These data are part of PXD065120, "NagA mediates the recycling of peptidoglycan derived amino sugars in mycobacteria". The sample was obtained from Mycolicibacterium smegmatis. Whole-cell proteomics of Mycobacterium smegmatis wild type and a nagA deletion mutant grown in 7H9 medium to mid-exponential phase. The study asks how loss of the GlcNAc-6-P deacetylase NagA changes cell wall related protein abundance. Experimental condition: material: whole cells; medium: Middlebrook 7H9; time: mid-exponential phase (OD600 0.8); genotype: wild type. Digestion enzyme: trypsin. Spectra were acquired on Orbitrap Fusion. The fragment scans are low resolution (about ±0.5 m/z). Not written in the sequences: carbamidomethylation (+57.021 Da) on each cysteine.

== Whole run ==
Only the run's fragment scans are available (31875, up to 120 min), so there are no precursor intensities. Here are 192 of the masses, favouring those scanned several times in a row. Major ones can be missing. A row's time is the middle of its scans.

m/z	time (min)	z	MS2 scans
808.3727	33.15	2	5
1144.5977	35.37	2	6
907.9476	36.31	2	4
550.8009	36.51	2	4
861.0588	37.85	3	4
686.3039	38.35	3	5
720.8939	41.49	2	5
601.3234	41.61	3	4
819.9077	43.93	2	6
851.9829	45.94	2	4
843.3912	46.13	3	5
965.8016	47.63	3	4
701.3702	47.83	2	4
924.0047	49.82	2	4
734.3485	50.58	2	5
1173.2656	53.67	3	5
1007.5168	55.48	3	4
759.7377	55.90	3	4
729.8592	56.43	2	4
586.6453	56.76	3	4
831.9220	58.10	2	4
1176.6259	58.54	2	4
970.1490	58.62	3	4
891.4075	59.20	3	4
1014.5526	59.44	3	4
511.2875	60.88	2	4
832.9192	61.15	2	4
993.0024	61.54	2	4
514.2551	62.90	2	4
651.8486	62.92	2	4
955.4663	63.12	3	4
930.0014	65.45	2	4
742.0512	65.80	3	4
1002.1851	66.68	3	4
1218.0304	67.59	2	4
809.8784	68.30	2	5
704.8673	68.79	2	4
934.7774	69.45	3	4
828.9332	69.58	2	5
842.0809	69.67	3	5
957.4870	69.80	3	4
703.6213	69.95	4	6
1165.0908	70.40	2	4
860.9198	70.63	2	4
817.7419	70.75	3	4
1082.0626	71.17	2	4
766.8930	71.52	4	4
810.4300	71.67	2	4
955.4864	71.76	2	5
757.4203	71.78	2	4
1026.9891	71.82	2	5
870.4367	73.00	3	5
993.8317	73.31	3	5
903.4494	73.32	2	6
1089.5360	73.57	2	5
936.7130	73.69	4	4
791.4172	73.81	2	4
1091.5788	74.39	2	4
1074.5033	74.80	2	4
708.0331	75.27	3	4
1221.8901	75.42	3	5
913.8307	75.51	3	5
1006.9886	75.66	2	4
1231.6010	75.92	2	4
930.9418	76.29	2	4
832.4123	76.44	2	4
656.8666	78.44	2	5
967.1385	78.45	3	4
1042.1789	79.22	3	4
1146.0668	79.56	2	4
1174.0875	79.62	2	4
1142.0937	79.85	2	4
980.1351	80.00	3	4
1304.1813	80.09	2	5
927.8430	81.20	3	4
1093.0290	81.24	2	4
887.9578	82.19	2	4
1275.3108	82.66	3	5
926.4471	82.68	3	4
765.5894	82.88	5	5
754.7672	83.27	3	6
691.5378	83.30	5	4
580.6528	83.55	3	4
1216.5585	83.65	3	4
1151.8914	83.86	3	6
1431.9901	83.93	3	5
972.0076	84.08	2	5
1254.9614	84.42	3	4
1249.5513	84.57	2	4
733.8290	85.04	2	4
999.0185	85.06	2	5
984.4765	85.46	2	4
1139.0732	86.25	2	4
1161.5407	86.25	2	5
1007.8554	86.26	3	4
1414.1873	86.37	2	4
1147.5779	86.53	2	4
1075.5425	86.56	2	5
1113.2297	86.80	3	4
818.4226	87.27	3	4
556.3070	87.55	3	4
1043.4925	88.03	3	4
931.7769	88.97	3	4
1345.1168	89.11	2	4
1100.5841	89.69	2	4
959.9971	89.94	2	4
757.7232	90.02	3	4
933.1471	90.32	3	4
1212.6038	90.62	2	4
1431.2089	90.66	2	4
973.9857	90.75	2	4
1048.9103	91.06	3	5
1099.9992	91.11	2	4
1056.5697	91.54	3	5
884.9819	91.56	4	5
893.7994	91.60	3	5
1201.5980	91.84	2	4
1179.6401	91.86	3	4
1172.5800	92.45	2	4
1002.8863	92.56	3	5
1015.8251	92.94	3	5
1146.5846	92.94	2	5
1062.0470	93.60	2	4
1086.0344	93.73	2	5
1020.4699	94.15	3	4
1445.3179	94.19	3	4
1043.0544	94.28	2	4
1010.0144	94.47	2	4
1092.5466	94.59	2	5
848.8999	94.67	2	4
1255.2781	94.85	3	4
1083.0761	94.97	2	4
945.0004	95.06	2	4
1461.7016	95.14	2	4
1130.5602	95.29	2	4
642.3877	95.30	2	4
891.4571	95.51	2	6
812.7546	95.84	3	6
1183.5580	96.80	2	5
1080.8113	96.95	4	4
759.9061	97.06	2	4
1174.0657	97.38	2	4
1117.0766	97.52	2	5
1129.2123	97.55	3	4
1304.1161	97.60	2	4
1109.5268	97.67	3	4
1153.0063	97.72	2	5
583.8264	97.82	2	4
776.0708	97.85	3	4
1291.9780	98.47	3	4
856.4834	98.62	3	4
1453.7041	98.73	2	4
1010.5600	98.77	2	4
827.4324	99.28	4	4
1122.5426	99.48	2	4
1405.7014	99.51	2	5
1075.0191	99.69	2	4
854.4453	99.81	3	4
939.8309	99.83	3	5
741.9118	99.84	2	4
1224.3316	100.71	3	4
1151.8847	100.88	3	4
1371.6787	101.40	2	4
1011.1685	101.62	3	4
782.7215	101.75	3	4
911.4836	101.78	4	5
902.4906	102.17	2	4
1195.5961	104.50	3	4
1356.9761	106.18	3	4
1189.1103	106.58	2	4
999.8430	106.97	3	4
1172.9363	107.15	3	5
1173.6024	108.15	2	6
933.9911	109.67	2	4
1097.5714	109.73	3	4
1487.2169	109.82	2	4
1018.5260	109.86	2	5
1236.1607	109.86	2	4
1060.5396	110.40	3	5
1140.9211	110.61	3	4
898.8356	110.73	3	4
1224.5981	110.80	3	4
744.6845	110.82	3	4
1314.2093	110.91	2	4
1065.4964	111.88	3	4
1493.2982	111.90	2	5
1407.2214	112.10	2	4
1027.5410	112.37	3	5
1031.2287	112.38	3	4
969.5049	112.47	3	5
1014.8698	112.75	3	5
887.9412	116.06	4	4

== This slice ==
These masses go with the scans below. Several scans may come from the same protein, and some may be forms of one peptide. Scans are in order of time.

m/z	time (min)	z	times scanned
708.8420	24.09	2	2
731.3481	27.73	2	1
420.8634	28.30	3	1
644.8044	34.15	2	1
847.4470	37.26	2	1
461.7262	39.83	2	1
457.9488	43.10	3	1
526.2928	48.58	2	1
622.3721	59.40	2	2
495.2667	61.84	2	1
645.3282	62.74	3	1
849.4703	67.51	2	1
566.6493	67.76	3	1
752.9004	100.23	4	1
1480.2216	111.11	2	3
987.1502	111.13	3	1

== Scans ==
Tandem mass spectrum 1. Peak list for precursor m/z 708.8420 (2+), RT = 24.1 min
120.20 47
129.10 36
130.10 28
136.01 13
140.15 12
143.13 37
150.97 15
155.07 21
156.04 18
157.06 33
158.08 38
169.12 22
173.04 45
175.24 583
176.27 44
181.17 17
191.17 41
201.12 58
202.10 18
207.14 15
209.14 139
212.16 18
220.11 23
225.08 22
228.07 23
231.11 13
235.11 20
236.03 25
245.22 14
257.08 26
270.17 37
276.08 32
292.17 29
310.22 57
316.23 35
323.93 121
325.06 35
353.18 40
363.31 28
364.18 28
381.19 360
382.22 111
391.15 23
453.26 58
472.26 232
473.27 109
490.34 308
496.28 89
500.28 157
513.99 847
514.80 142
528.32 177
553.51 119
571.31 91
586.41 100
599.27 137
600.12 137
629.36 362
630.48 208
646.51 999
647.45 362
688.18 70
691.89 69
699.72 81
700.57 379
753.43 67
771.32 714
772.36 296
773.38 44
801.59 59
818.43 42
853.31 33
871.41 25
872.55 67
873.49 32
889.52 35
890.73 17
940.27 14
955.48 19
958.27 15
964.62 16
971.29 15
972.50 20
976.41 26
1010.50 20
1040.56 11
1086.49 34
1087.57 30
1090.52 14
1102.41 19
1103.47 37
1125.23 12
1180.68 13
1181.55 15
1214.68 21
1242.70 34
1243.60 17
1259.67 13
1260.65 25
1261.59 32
Peak identities: [(175.24, "y1+ +R"), (646.51, "y5+"), (381.19, "y6++ +D"), (818.43, "y7+ +G"), (889.52, "y8+ +A"), (513.99, "y9++ +H"), (276.08, "b3+ +FAG"), (391.15, "b4+ +D"), (528.32, "b5+ +H"), (599.27, "b6+ +A"), (771.32, "b8+ +GD"), (1086.49, "b11+ +PAF"), (1242.70, "b12+ +R"), (158.08, "y1-NH3+"), (872.55, "y8-NH3+"), (201.12, "b2-H2O+"), (753.43, "b8-H2O+"), (191.17, "a2+"), (363.31, "a4+"), (500.28, "a5+"), (1214.68, "a12+"), (571.31, "a6+ or y10++"), (699.72, "p-H2O++"), (647.45, "y5+ iso1"), (772.36, "b8+ iso1"), (873.49, "y8-NH3+ iso1"), (1243.60, "b12+ iso1")]
Plausible peptides:
#1 FAGDHAGDPAFRR 0.99
Protein: D-isomer specific 2-hydroxyacid dehydrogenase, NAD-binding (MSMEG_3422, A0QXT8)

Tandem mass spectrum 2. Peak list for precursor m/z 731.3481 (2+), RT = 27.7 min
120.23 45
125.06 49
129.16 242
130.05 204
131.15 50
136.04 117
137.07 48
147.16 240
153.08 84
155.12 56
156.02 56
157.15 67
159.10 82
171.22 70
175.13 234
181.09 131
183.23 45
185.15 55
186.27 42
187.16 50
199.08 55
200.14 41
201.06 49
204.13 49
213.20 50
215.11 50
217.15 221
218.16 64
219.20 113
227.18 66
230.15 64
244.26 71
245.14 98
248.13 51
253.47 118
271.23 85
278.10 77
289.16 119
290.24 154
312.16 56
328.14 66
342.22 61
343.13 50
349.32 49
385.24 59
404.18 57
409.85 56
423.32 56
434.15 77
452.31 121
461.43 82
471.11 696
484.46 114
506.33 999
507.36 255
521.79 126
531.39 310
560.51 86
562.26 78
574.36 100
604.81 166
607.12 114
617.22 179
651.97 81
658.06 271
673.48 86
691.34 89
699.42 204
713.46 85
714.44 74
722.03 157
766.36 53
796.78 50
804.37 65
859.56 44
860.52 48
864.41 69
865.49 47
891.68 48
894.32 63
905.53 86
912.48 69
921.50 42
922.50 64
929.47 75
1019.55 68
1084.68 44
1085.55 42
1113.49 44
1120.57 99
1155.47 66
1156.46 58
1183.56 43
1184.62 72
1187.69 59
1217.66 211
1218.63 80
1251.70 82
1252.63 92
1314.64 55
Peak identities: [(147.16, "y1+ +K"), (289.16, "y3+ +AA"), (404.18, "y4+ +D"), (574.36, "y6+ +GL"), (804.37, "y8+ +TE"), (905.53, "y9+ +T"), (1019.55, "y10+ +N"), (1120.57, "y11+ +T"), (1217.66, "y12+ +P"), (1314.64, "y13+ +P"), (245.14, "b2+ +M[Oxidation]P"), (342.22, "b3+ +P"), (129.16, "y1-H2O+"), (201.06, "y2-NH3+"), (271.23, "y3-H2O+"), (227.18, "b2-H2O+"), (1155.47, "b11-H2O+"), (217.15, "a2+"), (658.06, "y13++ or b6+"), (1218.63, "y12+ iso1")]
Plausible peptides:
#1 M[Oxidation]PPTNTTEGLDAAK 0.99
Protein: Two-component system response regulator (MSMEI_0957, I7FXE1)

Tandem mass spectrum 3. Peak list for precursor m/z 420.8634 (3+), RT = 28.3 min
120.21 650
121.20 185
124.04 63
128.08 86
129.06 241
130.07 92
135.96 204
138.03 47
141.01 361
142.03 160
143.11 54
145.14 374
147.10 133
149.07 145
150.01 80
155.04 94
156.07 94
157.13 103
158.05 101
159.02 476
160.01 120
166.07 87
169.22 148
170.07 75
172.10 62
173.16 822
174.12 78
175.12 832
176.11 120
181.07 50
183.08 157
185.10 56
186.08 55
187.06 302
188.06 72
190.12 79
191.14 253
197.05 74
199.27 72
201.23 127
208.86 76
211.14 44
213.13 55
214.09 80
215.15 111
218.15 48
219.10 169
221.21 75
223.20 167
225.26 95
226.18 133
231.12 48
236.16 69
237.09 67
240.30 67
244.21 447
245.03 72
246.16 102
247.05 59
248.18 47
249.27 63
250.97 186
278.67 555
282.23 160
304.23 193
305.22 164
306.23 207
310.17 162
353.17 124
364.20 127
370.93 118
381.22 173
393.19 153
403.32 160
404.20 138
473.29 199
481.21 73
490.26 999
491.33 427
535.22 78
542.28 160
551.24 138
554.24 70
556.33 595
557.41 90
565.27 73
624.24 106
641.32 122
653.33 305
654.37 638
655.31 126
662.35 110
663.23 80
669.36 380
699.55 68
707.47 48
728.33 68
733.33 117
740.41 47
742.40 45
Relative to scan 1, this peptide measures about 156.10 Da lighter. Shared peaks include scan 1's y1+. Shifted by that mass: that scan's y5+ to 490.26 (y4+ here), y7+ to 662.35 (y6+ here), y8+ to 733.33 (y7+ here).
Peak identities: [(175.12, "y1+ +R"), (393.19, "y3+ +AF"), (490.26, "y4+ +P"), (662.35, "y6+ +GD"), (733.33, "y7+ +A"), (219.10, "b2+ +FA"), (157.13, "y1-H2O+"), (191.14, "a2+"), (120.21, "imm F"), (491.33, "y4+ iso1")]
Plausible peptides:
#1 FAGDHAGDPAFR 0.95
Protein: D-isomer specific 2-hydroxyacid dehydrogenase, NAD-binding (MSMEG_3422, A0QXT8)

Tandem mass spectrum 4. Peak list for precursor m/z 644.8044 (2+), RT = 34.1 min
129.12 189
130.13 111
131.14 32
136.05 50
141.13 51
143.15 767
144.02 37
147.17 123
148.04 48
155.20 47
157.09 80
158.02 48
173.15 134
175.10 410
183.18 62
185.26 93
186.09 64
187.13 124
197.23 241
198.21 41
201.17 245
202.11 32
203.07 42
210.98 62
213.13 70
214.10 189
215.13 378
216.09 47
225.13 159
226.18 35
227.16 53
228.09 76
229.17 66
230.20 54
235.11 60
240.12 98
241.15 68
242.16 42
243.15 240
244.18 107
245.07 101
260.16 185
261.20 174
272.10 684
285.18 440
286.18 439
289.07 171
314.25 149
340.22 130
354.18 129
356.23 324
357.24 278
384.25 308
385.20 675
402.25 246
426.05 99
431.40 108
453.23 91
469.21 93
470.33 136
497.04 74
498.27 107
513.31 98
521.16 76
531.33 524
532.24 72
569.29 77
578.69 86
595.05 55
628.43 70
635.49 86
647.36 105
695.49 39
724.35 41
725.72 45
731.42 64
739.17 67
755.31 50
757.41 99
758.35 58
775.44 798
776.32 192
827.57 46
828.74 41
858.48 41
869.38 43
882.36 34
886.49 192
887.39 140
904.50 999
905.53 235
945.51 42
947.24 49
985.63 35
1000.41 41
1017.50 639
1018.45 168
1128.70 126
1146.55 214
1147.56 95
Peak identities: [(175.10, "y1+ +R"), (289.07, "y2+ +N"), (402.25, "y3+ +L"), (531.33, "y4+ +E"), (775.44, "y6+ +ED"), (904.50, "y7+ +E"), (1017.50, "y8+ +L"), (1146.55, "y9+ +E"), (143.15, "b2+ +AA"), (272.10, "b3+ +E"), (385.20, "b4+ +L"), (157.09, "y1-H2O+"), (384.25, "y3-H2O+"), (513.31, "y4-H2O+"), (869.38, "b8-H2O+"), (532.24, "y4+ iso1"), (776.32, "y6+ iso1"), (905.53, "y7+ iso1"), (1018.45, "y8+ iso1"), (1147.56, "y9+ iso1")]
Plausible peptides:
#1 AAELEEDELNR 0.99
Protein: D-isomer specific 2-hydroxyacid dehydrogenase, NAD-binding (MSMEG_3422, A0QXT8)

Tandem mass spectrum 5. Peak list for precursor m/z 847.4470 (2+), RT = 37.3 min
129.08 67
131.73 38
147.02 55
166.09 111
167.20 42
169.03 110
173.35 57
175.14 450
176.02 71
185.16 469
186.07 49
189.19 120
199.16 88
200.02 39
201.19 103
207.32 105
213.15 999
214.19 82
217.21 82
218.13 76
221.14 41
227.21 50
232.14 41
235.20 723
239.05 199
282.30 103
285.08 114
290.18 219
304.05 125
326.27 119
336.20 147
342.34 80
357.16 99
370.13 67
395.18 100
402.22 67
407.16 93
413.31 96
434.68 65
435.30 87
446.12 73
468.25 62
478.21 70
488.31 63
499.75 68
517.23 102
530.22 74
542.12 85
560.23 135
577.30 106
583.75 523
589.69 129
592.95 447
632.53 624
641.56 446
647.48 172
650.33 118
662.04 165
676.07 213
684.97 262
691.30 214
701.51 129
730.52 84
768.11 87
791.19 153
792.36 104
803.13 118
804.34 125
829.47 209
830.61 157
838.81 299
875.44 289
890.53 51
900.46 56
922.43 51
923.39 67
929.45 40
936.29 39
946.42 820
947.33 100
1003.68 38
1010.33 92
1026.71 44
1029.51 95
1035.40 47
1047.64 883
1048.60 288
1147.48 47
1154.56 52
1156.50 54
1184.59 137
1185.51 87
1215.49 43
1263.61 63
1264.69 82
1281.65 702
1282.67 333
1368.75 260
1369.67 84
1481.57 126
Peak identities: [(175.14, "y1+ +R"), (290.18, "y2+ +D"), (577.30, "y5+ +SAE"), (691.30, "y6+ +N"), (804.34, "y7+ +L"), (875.44, "y8+ +A"), (946.42, "y9+ +A"), (1047.64, "y10+ +T"), (1184.59, "y11+ +H"), (592.95, "y11++"), (1281.65, "y12+ +P"), (641.56, "y12++"), (1368.75, "y13+ +S"), (684.97, "y13++"), (213.15, "b2+ +VL"), (326.27, "b3+ +I"), (413.31, "b4+ +S"), (647.48, "b6+ +PH"), (890.53, "b9+ +TAA"), (1003.68, "b10+ +L"), (402.22, "y3-NH3+"), (560.23, "y5-NH3+"), (929.45, "y9-NH3+"), (1029.51, "y10-H2O+"), (1263.61, "y12-H2O+"), (632.53, "y12-H2O++"), (730.52, "b7-H2O+"), (185.16, "a2+"), (947.33, "y9+ iso1"), (1048.60, "y10+ iso1"), (1185.51, "y11+ iso1"), (1282.67, "y12+ iso1"), (1369.67, "y13+ iso1")]
Plausible peptides:
#1 VLISPHTAALNSAEDR 0.99
Protein: D-isomer specific 2-hydroxyacid dehydrogenase, NAD-binding (MSMEG_3422, A0QXT8)

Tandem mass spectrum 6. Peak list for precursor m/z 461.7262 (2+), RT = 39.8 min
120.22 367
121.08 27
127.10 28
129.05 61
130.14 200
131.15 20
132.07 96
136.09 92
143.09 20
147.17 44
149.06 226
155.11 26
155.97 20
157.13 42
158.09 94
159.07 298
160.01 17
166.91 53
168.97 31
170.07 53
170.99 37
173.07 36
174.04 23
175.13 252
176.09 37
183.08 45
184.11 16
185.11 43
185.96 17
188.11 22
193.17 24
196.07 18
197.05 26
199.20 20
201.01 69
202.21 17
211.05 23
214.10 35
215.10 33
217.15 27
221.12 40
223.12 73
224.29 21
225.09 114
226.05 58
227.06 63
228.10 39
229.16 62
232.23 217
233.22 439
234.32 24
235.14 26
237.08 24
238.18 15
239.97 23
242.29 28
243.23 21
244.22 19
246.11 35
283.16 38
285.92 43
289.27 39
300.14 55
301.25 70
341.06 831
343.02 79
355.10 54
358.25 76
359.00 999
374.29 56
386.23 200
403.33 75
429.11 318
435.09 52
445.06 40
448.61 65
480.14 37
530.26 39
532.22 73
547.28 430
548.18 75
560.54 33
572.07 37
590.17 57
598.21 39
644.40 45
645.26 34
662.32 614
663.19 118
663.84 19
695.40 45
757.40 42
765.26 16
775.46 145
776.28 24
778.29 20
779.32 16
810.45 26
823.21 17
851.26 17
Peak identities: [(175.13, "y1+ +R"), (403.33, "y3+ +PM"), (547.28, "y5+ +GS"), (662.32, "y6+ +D"), (775.46, "y7+ +L"), (157.13, "y1-H2O+"), (158.09, "y1-NH3+"), (386.23, "y3-NH3+"), (530.26, "y5-NH3+"), (644.40, "y6-H2O+"), (757.40, "y7-H2O+"), (358.25, "b3-H2O+"), (233.22, "a2+"), (548.18, "y5+ iso1"), (663.19, "y6+ iso1"), (776.28, "y7+ iso1")]
Plausible peptides:
#1 FLDGSPMR 0.99
Protein: D-isomer specific 2-hydroxyacid dehydrogenase, NAD-binding (MSMEG_3422, A0QXT8)

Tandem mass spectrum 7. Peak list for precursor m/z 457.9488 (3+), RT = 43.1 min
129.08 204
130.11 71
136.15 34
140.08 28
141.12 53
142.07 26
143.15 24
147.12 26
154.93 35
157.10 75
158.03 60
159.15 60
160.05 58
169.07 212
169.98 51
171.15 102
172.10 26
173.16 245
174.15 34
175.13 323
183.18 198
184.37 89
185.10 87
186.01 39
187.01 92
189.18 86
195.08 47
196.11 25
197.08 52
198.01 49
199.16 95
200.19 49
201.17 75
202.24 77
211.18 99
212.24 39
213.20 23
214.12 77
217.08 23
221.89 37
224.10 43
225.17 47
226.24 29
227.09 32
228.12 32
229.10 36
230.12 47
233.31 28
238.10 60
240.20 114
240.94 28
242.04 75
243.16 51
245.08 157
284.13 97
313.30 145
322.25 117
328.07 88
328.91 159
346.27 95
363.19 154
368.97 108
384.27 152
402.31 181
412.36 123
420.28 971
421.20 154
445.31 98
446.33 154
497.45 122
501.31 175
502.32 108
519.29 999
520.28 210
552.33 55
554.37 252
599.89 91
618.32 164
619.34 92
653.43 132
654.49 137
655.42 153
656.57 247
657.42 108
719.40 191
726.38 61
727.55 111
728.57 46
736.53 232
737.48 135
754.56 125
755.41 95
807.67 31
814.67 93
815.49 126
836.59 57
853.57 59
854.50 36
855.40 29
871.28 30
Peak identities: [(175.13, "y1+ +R"), (363.19, "y3+ +TS"), (420.28, "y4+ +G"), (519.29, "y5+ +V"), (618.32, "y6+ +V"), (719.40, "y7+ +T"), (313.30, "b3+ +KLA"), (384.27, "b4+ +A"), (497.45, "b5+ +L"), (554.37, "b6+ +G"), (653.43, "b7+ +V"), (754.56, "b8+ +T"), (853.57, "b9+ +V"), (245.08, "y2-NH3+"), (501.31, "y5-H2O+"), (225.17, "b2-NH3+"), (421.20, "y4+ iso1"), (520.28, "y5+ iso1"), (854.50, "b9+ iso1")]
Plausible peptides:
#1 KLAALGVTVVGTSR 0.99
Protein: D-isomer specific 2-hydroxyacid dehydrogenase, NAD-binding (MSMEG_3422, A0QXT8)

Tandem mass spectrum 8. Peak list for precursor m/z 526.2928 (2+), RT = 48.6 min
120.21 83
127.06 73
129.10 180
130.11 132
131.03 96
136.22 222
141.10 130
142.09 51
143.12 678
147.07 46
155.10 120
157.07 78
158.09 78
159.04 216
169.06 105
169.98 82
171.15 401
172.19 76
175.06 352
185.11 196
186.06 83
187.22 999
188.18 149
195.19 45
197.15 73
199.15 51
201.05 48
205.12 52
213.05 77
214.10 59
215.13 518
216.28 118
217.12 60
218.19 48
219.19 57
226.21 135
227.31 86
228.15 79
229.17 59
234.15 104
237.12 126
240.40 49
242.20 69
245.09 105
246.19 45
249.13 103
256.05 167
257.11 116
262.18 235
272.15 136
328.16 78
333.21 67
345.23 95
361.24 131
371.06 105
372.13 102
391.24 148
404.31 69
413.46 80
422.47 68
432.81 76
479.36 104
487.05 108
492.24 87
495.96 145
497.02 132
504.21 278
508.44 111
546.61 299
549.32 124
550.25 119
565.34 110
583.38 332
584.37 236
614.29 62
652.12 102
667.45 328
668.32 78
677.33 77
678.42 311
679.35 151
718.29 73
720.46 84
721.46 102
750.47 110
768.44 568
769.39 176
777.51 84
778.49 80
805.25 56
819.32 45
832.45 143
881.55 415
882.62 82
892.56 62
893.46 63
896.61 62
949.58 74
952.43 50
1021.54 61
Peak identities: [(175.06, "y1+ +R"), (262.18, "y2+ +S"), (391.24, "y3+ +E"), (504.21, "y4+ +L"), (667.45, "y5+ +Y"), (768.44, "y6+ +T"), (881.55, "y7+ +I"), (171.15, "b2+ +AV"), (157.07, "y1-H2O+"), (143.12, "a2+"), (136.22, "imm Y"), (668.32, "y5+ iso1"), (769.39, "y6+ iso1"), (882.62, "y7+ iso1")]
Plausible peptides:
#1 AVITYLESR 0.99
Protein: Two-component system response regulator (MSMEI_0957, I7FXE1)

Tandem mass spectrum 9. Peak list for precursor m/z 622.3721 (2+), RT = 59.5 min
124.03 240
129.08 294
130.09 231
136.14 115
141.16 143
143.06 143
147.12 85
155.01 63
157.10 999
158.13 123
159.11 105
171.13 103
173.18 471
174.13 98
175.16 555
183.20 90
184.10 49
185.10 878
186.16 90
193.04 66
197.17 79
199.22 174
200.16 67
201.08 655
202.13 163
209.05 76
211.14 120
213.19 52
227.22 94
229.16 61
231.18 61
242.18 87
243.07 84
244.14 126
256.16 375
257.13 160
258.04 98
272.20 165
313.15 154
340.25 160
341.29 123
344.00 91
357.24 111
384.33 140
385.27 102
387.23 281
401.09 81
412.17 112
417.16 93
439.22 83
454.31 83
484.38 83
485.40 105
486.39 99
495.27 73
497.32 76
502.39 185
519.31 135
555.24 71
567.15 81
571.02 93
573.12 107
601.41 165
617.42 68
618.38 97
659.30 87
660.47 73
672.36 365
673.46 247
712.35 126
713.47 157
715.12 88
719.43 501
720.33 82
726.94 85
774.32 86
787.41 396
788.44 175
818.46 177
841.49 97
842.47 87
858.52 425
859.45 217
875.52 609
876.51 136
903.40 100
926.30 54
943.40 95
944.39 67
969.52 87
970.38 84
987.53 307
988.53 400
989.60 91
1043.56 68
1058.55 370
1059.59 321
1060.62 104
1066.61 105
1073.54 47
Against scan 7, the neutral mass is about 128.09 Da lighter. Shared peaks include that scan's y1+, y5+, y6+ and y7+. Shifted by that mass: scan 7's b3+ to 185.10 (b2+ here), b4+ to 256.16 (b3+ here).
Peak identities: [(175.16, "y1+ +R"), (519.31, "y5+"), (618.38, "y6+ +V"), (719.43, "y7+ +T"), (818.46, "y8+ +V"), (875.52, "y9+ +G"), (988.53, "y10+ +L"), (495.27, "y10++"), (1059.59, "y11+ +A"), (185.10, "b2+ +LA"), (256.16, "b3+ +A"), (244.14, "y2-H2O+"), (157.10, "a2+"), (497.32, "a6+"), (720.33, "y7+ iso1"), (876.51, "y9+ iso1"), (989.60, "y10+ iso1"), (1060.62, "y11+ iso1")]
Plausible peptides:
#1 LAALGVTVVGTSR 0.99
Protein: D-isomer specific 2-hydroxyacid dehydrogenase, NAD-binding (MSMEG_3422, A0QXT8)

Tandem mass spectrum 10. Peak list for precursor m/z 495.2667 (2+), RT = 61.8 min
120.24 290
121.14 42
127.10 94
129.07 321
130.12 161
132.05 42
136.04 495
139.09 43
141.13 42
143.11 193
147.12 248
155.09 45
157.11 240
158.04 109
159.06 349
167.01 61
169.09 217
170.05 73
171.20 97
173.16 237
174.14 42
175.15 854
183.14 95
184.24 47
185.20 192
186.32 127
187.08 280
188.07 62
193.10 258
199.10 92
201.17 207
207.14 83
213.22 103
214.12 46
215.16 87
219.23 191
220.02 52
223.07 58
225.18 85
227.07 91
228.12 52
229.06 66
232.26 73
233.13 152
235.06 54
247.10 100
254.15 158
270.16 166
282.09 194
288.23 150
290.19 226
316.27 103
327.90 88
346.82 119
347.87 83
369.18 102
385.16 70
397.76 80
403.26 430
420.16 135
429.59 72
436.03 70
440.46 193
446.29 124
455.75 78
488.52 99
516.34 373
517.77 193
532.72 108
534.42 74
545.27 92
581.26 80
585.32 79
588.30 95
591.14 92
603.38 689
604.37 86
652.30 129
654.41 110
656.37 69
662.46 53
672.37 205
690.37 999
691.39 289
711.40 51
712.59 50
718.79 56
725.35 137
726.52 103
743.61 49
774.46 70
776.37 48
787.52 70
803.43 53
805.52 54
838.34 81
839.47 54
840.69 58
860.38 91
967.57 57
Peak identities: [(175.15, "y1+ +R"), (290.19, "y2+ +D"), (403.26, "y3+ +L"), (516.34, "y4+ +L"), (603.38, "y5+ +S"), (690.37, "y6+ +S"), (803.43, "y7+ +L"), (860.38, "y8+ +G"), (187.08, "b2+ +EG"), (157.11, "y1-H2O+"), (385.16, "y3-H2O+"), (585.32, "y5-H2O+"), (169.09, "b2-H2O+"), (282.09, "b3-H2O+"), (369.18, "b4-H2O+"), (159.06, "a2+"), (446.29, "a5+"), (604.37, "y5+ iso1"), (691.39, "y6+ iso1")]
Plausible peptides:
#1 EGLSSLLDR 0.99
Protein: Two-component system response regulator (MSMEI_0957, I7FXE1)

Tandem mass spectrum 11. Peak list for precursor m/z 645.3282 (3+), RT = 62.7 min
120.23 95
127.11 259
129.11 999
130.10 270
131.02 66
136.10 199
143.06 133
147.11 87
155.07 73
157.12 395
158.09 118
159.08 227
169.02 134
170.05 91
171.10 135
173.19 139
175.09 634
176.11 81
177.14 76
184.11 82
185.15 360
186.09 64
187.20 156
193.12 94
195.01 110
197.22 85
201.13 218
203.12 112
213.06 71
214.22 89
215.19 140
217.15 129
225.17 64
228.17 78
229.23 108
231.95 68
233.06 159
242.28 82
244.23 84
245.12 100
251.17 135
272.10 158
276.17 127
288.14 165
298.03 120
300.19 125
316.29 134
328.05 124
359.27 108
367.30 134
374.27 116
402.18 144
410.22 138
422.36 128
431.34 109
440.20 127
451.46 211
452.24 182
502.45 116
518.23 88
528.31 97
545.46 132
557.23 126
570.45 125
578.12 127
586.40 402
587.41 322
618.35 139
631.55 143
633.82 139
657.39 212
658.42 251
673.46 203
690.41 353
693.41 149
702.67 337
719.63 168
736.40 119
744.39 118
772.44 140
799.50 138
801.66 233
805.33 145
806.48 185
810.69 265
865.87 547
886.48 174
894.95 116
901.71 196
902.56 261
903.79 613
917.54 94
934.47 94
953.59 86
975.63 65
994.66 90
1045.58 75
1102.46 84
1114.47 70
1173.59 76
Peak identities: [(175.09, "y1+ +R"), (431.34, "y3+ +QQ"), (518.23, "y4+ +S"), (631.55, "y5+ +L"), (744.39, "y6+ +L"), (702.67, "y11++"), (810.69, "y13++ +TD"), (903.79, "y14++ +W"), (157.12, "y1-H2O+"), (1173.59, "b9-NH3+"), (159.08, "imm W")]
Plausible peptides:
#1 KWTDRWEMGLLSQQR 0.99
Protein: D-isomer specific 2-hydroxyacid dehydrogenase, NAD-binding (MSMEG_3422, A0QXT8)

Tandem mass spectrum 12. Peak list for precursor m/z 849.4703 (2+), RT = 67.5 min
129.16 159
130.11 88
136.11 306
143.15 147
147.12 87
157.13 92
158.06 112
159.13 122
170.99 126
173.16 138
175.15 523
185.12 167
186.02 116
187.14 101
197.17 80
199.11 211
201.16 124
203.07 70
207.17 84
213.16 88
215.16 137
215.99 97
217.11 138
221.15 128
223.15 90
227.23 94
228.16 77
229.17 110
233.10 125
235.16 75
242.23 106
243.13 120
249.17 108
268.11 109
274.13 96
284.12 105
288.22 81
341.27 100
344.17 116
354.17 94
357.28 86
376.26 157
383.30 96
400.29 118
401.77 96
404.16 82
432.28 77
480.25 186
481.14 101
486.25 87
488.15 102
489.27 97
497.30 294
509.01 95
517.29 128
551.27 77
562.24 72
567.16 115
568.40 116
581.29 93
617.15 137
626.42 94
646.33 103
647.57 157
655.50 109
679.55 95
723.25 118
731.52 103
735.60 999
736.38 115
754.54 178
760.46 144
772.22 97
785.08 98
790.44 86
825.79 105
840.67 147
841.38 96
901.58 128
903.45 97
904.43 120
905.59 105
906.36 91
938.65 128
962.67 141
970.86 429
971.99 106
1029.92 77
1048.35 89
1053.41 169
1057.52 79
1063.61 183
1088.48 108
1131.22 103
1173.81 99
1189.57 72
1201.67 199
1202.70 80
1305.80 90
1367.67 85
Peak identities: [(175.15, "y1+ +R"), (400.29, "y3+ +PQ"), (497.30, "y4+ +P"), (938.65, "y8+"), (735.60, "y12++"), (229.17, "b2+ +ID"), (376.26, "b3+ +F"), (489.27, "b4+ +I"), (760.46, "b6+ +RD"), (1201.67, "b10+"), (157.13, "y1-H2O+"), (480.25, "y4-NH3+"), (1305.80, "y11-NH3+"), (201.16, "a2+"), (840.67, "p-H2O++"), (1202.70, "b10+ iso1")]
Plausible peptides:
#1 IDFIRDQSLLPPQR 0.99
Protein: D-isomer specific 2-hydroxyacid dehydrogenase, NAD-binding (MSMEG_3422, A0QXT8)

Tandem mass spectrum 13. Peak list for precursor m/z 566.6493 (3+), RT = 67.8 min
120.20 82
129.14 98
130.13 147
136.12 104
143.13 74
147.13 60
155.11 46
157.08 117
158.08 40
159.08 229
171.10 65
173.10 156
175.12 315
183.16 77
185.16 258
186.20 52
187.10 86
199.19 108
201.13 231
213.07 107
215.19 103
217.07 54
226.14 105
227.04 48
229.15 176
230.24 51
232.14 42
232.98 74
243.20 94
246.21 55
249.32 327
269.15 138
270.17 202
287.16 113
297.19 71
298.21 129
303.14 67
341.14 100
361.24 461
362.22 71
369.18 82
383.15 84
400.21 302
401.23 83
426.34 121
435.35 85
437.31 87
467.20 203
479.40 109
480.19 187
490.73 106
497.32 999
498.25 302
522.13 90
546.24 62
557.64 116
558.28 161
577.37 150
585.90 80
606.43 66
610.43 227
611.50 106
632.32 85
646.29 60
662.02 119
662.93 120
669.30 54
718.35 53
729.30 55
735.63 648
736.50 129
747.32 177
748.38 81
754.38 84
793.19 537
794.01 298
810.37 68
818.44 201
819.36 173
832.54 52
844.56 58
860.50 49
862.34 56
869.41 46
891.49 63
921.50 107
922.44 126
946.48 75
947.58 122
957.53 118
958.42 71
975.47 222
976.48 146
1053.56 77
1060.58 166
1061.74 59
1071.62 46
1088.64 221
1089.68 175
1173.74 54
The same neutral mass as scan 12, in a different charge state and at about the same time. Shared peaks include that scan's b2+, y1+, y3+, y4+ and y12++.
Peak identities: [(175.12, "y1+ +R"), (303.14, "y2+ +Q"), (400.21, "y3+ +P"), (497.32, "y4+ +P"), (249.32, "y4++"), (610.43, "y5+ +L"), (810.37, "y7+ +SL"), (1053.56, "y9+ +DQ"), (662.02, "y11++ +IR"), (735.63, "y12++ +F"), (793.19, "y13++ +D"), (229.15, "b2+ +ID"), (975.47, "b8+"), (1088.64, "b9+ +L"), (921.50, "y8-NH3+"), (957.53, "b8-H2O+"), (1071.62, "b9-NH3+"), (201.13, "a2+"), (479.40, "b8-H2O++ or y4-H2O+"), (120.20, "imm F"), (401.23, "y3+ iso1"), (498.25, "y4+ iso1"), (611.50, "y5+ iso1"), (958.42, "b8-H2O+ iso1"), (976.48, "b8+ iso1"), (1089.68, "b9+ iso1")]
Plausible peptides:
#1 IDFIRDQSLLPPQR 0.99
Protein: D-isomer specific 2-hydroxyacid dehydrogenase, NAD-binding (MSMEG_3422, A0QXT8)

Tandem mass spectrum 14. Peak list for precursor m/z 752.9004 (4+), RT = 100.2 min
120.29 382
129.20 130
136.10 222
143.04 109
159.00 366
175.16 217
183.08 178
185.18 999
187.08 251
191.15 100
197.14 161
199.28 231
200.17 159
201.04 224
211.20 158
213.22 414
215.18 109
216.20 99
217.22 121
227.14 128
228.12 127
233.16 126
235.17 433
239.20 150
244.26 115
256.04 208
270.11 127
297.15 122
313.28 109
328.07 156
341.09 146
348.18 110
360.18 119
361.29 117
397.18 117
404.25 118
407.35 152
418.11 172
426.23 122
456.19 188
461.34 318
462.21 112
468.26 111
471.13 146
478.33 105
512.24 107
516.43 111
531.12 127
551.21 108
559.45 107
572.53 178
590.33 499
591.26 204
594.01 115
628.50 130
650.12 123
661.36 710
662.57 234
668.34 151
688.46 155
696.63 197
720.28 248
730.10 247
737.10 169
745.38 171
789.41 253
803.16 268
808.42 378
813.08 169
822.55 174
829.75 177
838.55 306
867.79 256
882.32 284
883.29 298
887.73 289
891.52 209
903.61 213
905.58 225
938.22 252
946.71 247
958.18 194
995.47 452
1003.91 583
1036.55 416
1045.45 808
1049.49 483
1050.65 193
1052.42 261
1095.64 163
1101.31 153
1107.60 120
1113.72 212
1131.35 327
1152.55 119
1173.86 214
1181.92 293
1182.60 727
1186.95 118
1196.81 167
Peak identities: [(175.16, "y1+ +R"), (461.34, "y4+ +NAT"), (590.33, "y5+ +E"), (661.36, "y6+ +A"), (808.42, "y7+ +F"), (1036.55, "y9+ +DL"), (1107.60, "y10+ +A"), (803.16, "y14++"), (946.71, "y17++ +SAE"), (1003.91, "y18++ +N"), (1095.64, "y20++ +AL"), (1131.35, "y21++ +A"), (1181.92, "y22++ +T"), (213.22, "b2+ +VL"), (838.55, "b16++"), (1101.31, "b21++"), (185.18, "a2+"), (559.45, "b11++ or b16+++"), (120.29, "imm F"), (462.21, "y4+ iso1"), (591.26, "y5+ iso1")]
Plausible peptides:
#1 VLISPHTAALNSAEDRLIADLFAENATR 0.99
Protein: D-isomer specific 2-hydroxyacid dehydrogenase, NAD-binding (MSMEG_3422, A0QXT8)

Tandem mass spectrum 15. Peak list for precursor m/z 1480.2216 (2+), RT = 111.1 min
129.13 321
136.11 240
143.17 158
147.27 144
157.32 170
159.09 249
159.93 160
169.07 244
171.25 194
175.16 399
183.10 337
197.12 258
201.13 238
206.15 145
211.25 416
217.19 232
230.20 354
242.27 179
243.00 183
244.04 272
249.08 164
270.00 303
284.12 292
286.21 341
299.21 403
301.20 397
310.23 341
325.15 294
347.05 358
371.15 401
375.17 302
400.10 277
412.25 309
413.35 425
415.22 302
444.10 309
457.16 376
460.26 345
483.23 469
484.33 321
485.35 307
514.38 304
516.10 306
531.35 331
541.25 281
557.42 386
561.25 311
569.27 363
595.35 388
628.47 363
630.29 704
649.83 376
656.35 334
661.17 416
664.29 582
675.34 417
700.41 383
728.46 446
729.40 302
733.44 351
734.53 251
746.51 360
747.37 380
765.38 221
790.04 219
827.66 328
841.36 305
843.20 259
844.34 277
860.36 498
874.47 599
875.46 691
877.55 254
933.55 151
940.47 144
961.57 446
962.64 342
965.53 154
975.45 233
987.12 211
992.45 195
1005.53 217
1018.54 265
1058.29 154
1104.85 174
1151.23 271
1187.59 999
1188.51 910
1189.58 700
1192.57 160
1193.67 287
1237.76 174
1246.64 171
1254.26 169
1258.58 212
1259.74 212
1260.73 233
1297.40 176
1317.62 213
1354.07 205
Peak identities: [(147.27, "y1+ +K"), (664.29, "y5+"), (874.47, "y7+ +PL"), (961.57, "y8+ +S"), (1187.59, "y10+ +PE"), (1258.58, "y11+ +A"), (301.20, "b3+ +DGQ"), (400.10, "b4+ +V"), (457.16, "b5+ +G"), (675.34, "b7+ +FA"), (746.51, "b8+ +A"), (129.13, "y1-H2O+"), (284.12, "b3-NH3+"), (1192.57, "a12+"), (159.09, "imm W"), (962.64, "y8+ iso1"), (1188.51, "y10+ iso1")]
Plausible peptides:
#1 DGQVGFAALDVFAAEPLAPESPLWSDEK 0.90
Protein: D-isomer specific 2-hydroxyacid dehydrogenase, NAD-binding (MSMEG_3422, A0QXT8)

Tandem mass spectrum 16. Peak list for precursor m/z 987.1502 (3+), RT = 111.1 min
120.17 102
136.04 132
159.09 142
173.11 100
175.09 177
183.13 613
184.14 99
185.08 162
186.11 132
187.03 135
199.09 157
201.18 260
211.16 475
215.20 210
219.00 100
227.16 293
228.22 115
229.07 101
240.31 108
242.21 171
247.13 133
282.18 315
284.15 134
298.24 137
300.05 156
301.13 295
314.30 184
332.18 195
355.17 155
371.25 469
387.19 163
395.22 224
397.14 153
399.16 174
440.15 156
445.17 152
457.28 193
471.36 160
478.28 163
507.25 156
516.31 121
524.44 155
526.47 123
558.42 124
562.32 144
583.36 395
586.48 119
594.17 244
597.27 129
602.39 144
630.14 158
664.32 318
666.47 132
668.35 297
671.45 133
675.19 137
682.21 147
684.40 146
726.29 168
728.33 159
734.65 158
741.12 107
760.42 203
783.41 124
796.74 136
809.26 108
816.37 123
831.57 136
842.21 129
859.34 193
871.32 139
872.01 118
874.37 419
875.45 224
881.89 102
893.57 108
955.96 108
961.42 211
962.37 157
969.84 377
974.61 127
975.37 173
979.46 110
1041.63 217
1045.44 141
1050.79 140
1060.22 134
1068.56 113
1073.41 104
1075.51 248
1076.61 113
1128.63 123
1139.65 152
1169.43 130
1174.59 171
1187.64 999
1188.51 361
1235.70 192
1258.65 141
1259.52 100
The same neutral mass as scan 15, in a different charge state and at about the same time. The peaks in common include scan 15's b3+, b5+, b7+, y5+, y7+, y8+, y10+ and y11+.
Peak identities: [(478.28, "y4+"), (664.32, "y5+ +W"), (874.37, "y7+ +PL"), (961.42, "y8+ +S"), (1187.64, "y10+ +PE"), (1258.65, "y11+ +A"), (173.11, "b2+ +DG"), (301.13, "b3+ +Q"), (457.28, "b5+ +VG"), (675.19, "b7+ +FA"), (859.34, "b9+ +AL"), (974.61, "b10+ +D"), (440.15, "b5-NH3+"), (728.33, "b8-H2O+"), (1073.41, "b11+ or y9-NH3+"), (120.17, "imm F"), (159.09, "imm W"), (875.45, "y7+ iso1"), (962.37, "y8+ iso1"), (1188.51, "y10+ iso1"), (1259.52, "y11+ iso1")]
Plausible peptides:
#1 DGQVGFAALDVFAAEPLAPESPLWSDEK 0.99
Protein: D-isomer specific 2-hydroxyacid dehydrogenase, NAD-binding (MSMEG_3422, A0QXT8)

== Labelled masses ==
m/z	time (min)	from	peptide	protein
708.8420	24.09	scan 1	FAGDHAGDPAFRR	D-isomer specific 2-hydroxyacid dehydrogenase, NAD-binding (A0QXT8)
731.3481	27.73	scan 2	M[Oxidation]PPTNTTEGLDAAK	Two-component system response regulator (I7FXE1)
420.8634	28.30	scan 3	FAGDHAGDPAFR	D-isomer specific 2-hydroxyacid dehydrogenase, NAD-binding (A0QXT8)
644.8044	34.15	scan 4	AAELEEDELNR	D-isomer specific 2-hydroxyacid dehydrogenase, NAD-binding (A0QXT8)
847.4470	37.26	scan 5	VLISPHTAALNSAEDR	D-isomer specific 2-hydroxyacid dehydrogenase, NAD-binding (A0QXT8)
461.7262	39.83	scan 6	FLDGSPMR	D-isomer specific 2-hydroxyacid dehydrogenase, NAD-binding (A0QXT8)
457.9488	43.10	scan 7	KLAALGVTVVGTSR	D-isomer specific 2-hydroxyacid dehydrogenase, NAD-binding (A0QXT8)
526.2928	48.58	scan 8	AVITYLESR	Two-component system response regulator (I7FXE1)
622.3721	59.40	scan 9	LAALGVTVVGTSR	D-isomer specific 2-hydroxyacid dehydrogenase, NAD-binding (A0QXT8)
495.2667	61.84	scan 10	EGLSSLLDR	Two-component system response regulator (I7FXE1)
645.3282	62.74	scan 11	KWTDRWEMGLLSQQR	D-isomer specific 2-hydroxyacid dehydrogenase, NAD-binding (A0QXT8)
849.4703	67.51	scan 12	IDFIRDQSLLPPQR	D-isomer specific 2-hydroxyacid dehydrogenase, NAD-binding (A0QXT8)
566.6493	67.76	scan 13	IDFIRDQSLLPPQR	D-isomer specific 2-hydroxyacid dehydrogenase, NAD-binding (A0QXT8)
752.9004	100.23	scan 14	VLISPHTAALNSAEDRLIADLFAENATR	D-isomer specific 2-hydroxyacid dehydrogenase, NAD-binding (A0QXT8)
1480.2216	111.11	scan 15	DGQVGFAALDVFAAEPLAPESPLWSDEK	D-isomer specific 2-hydroxyacid dehydrogenase, NAD-binding (A0QXT8)
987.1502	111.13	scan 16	DGQVGFAALDVFAAEPLAPESPLWSDEK	D-isomer specific 2-hydroxyacid dehydrogenase, NAD-binding (A0QXT8)

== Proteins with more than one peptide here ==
- Scans 1, 3, 4, 5, 6, 7, 9, 11, 12, 13, 14, 15 and 16: 11 peptides of D-isomer specific 2-hydroxyacid dehydrogenase, NAD-binding (MSMEG_3422, A0QXT8). These scans cover residues 22-48, 103-113, 153-167, 183-196 and 271-334 of its 343 residues.
- Scans 2, 8 and 10: 3 peptides of Two-component system response regulator (MSMEI_0957, I7FXE1). These scans cover residues 17-25, 58-71 and 209-217 of its 217 residues.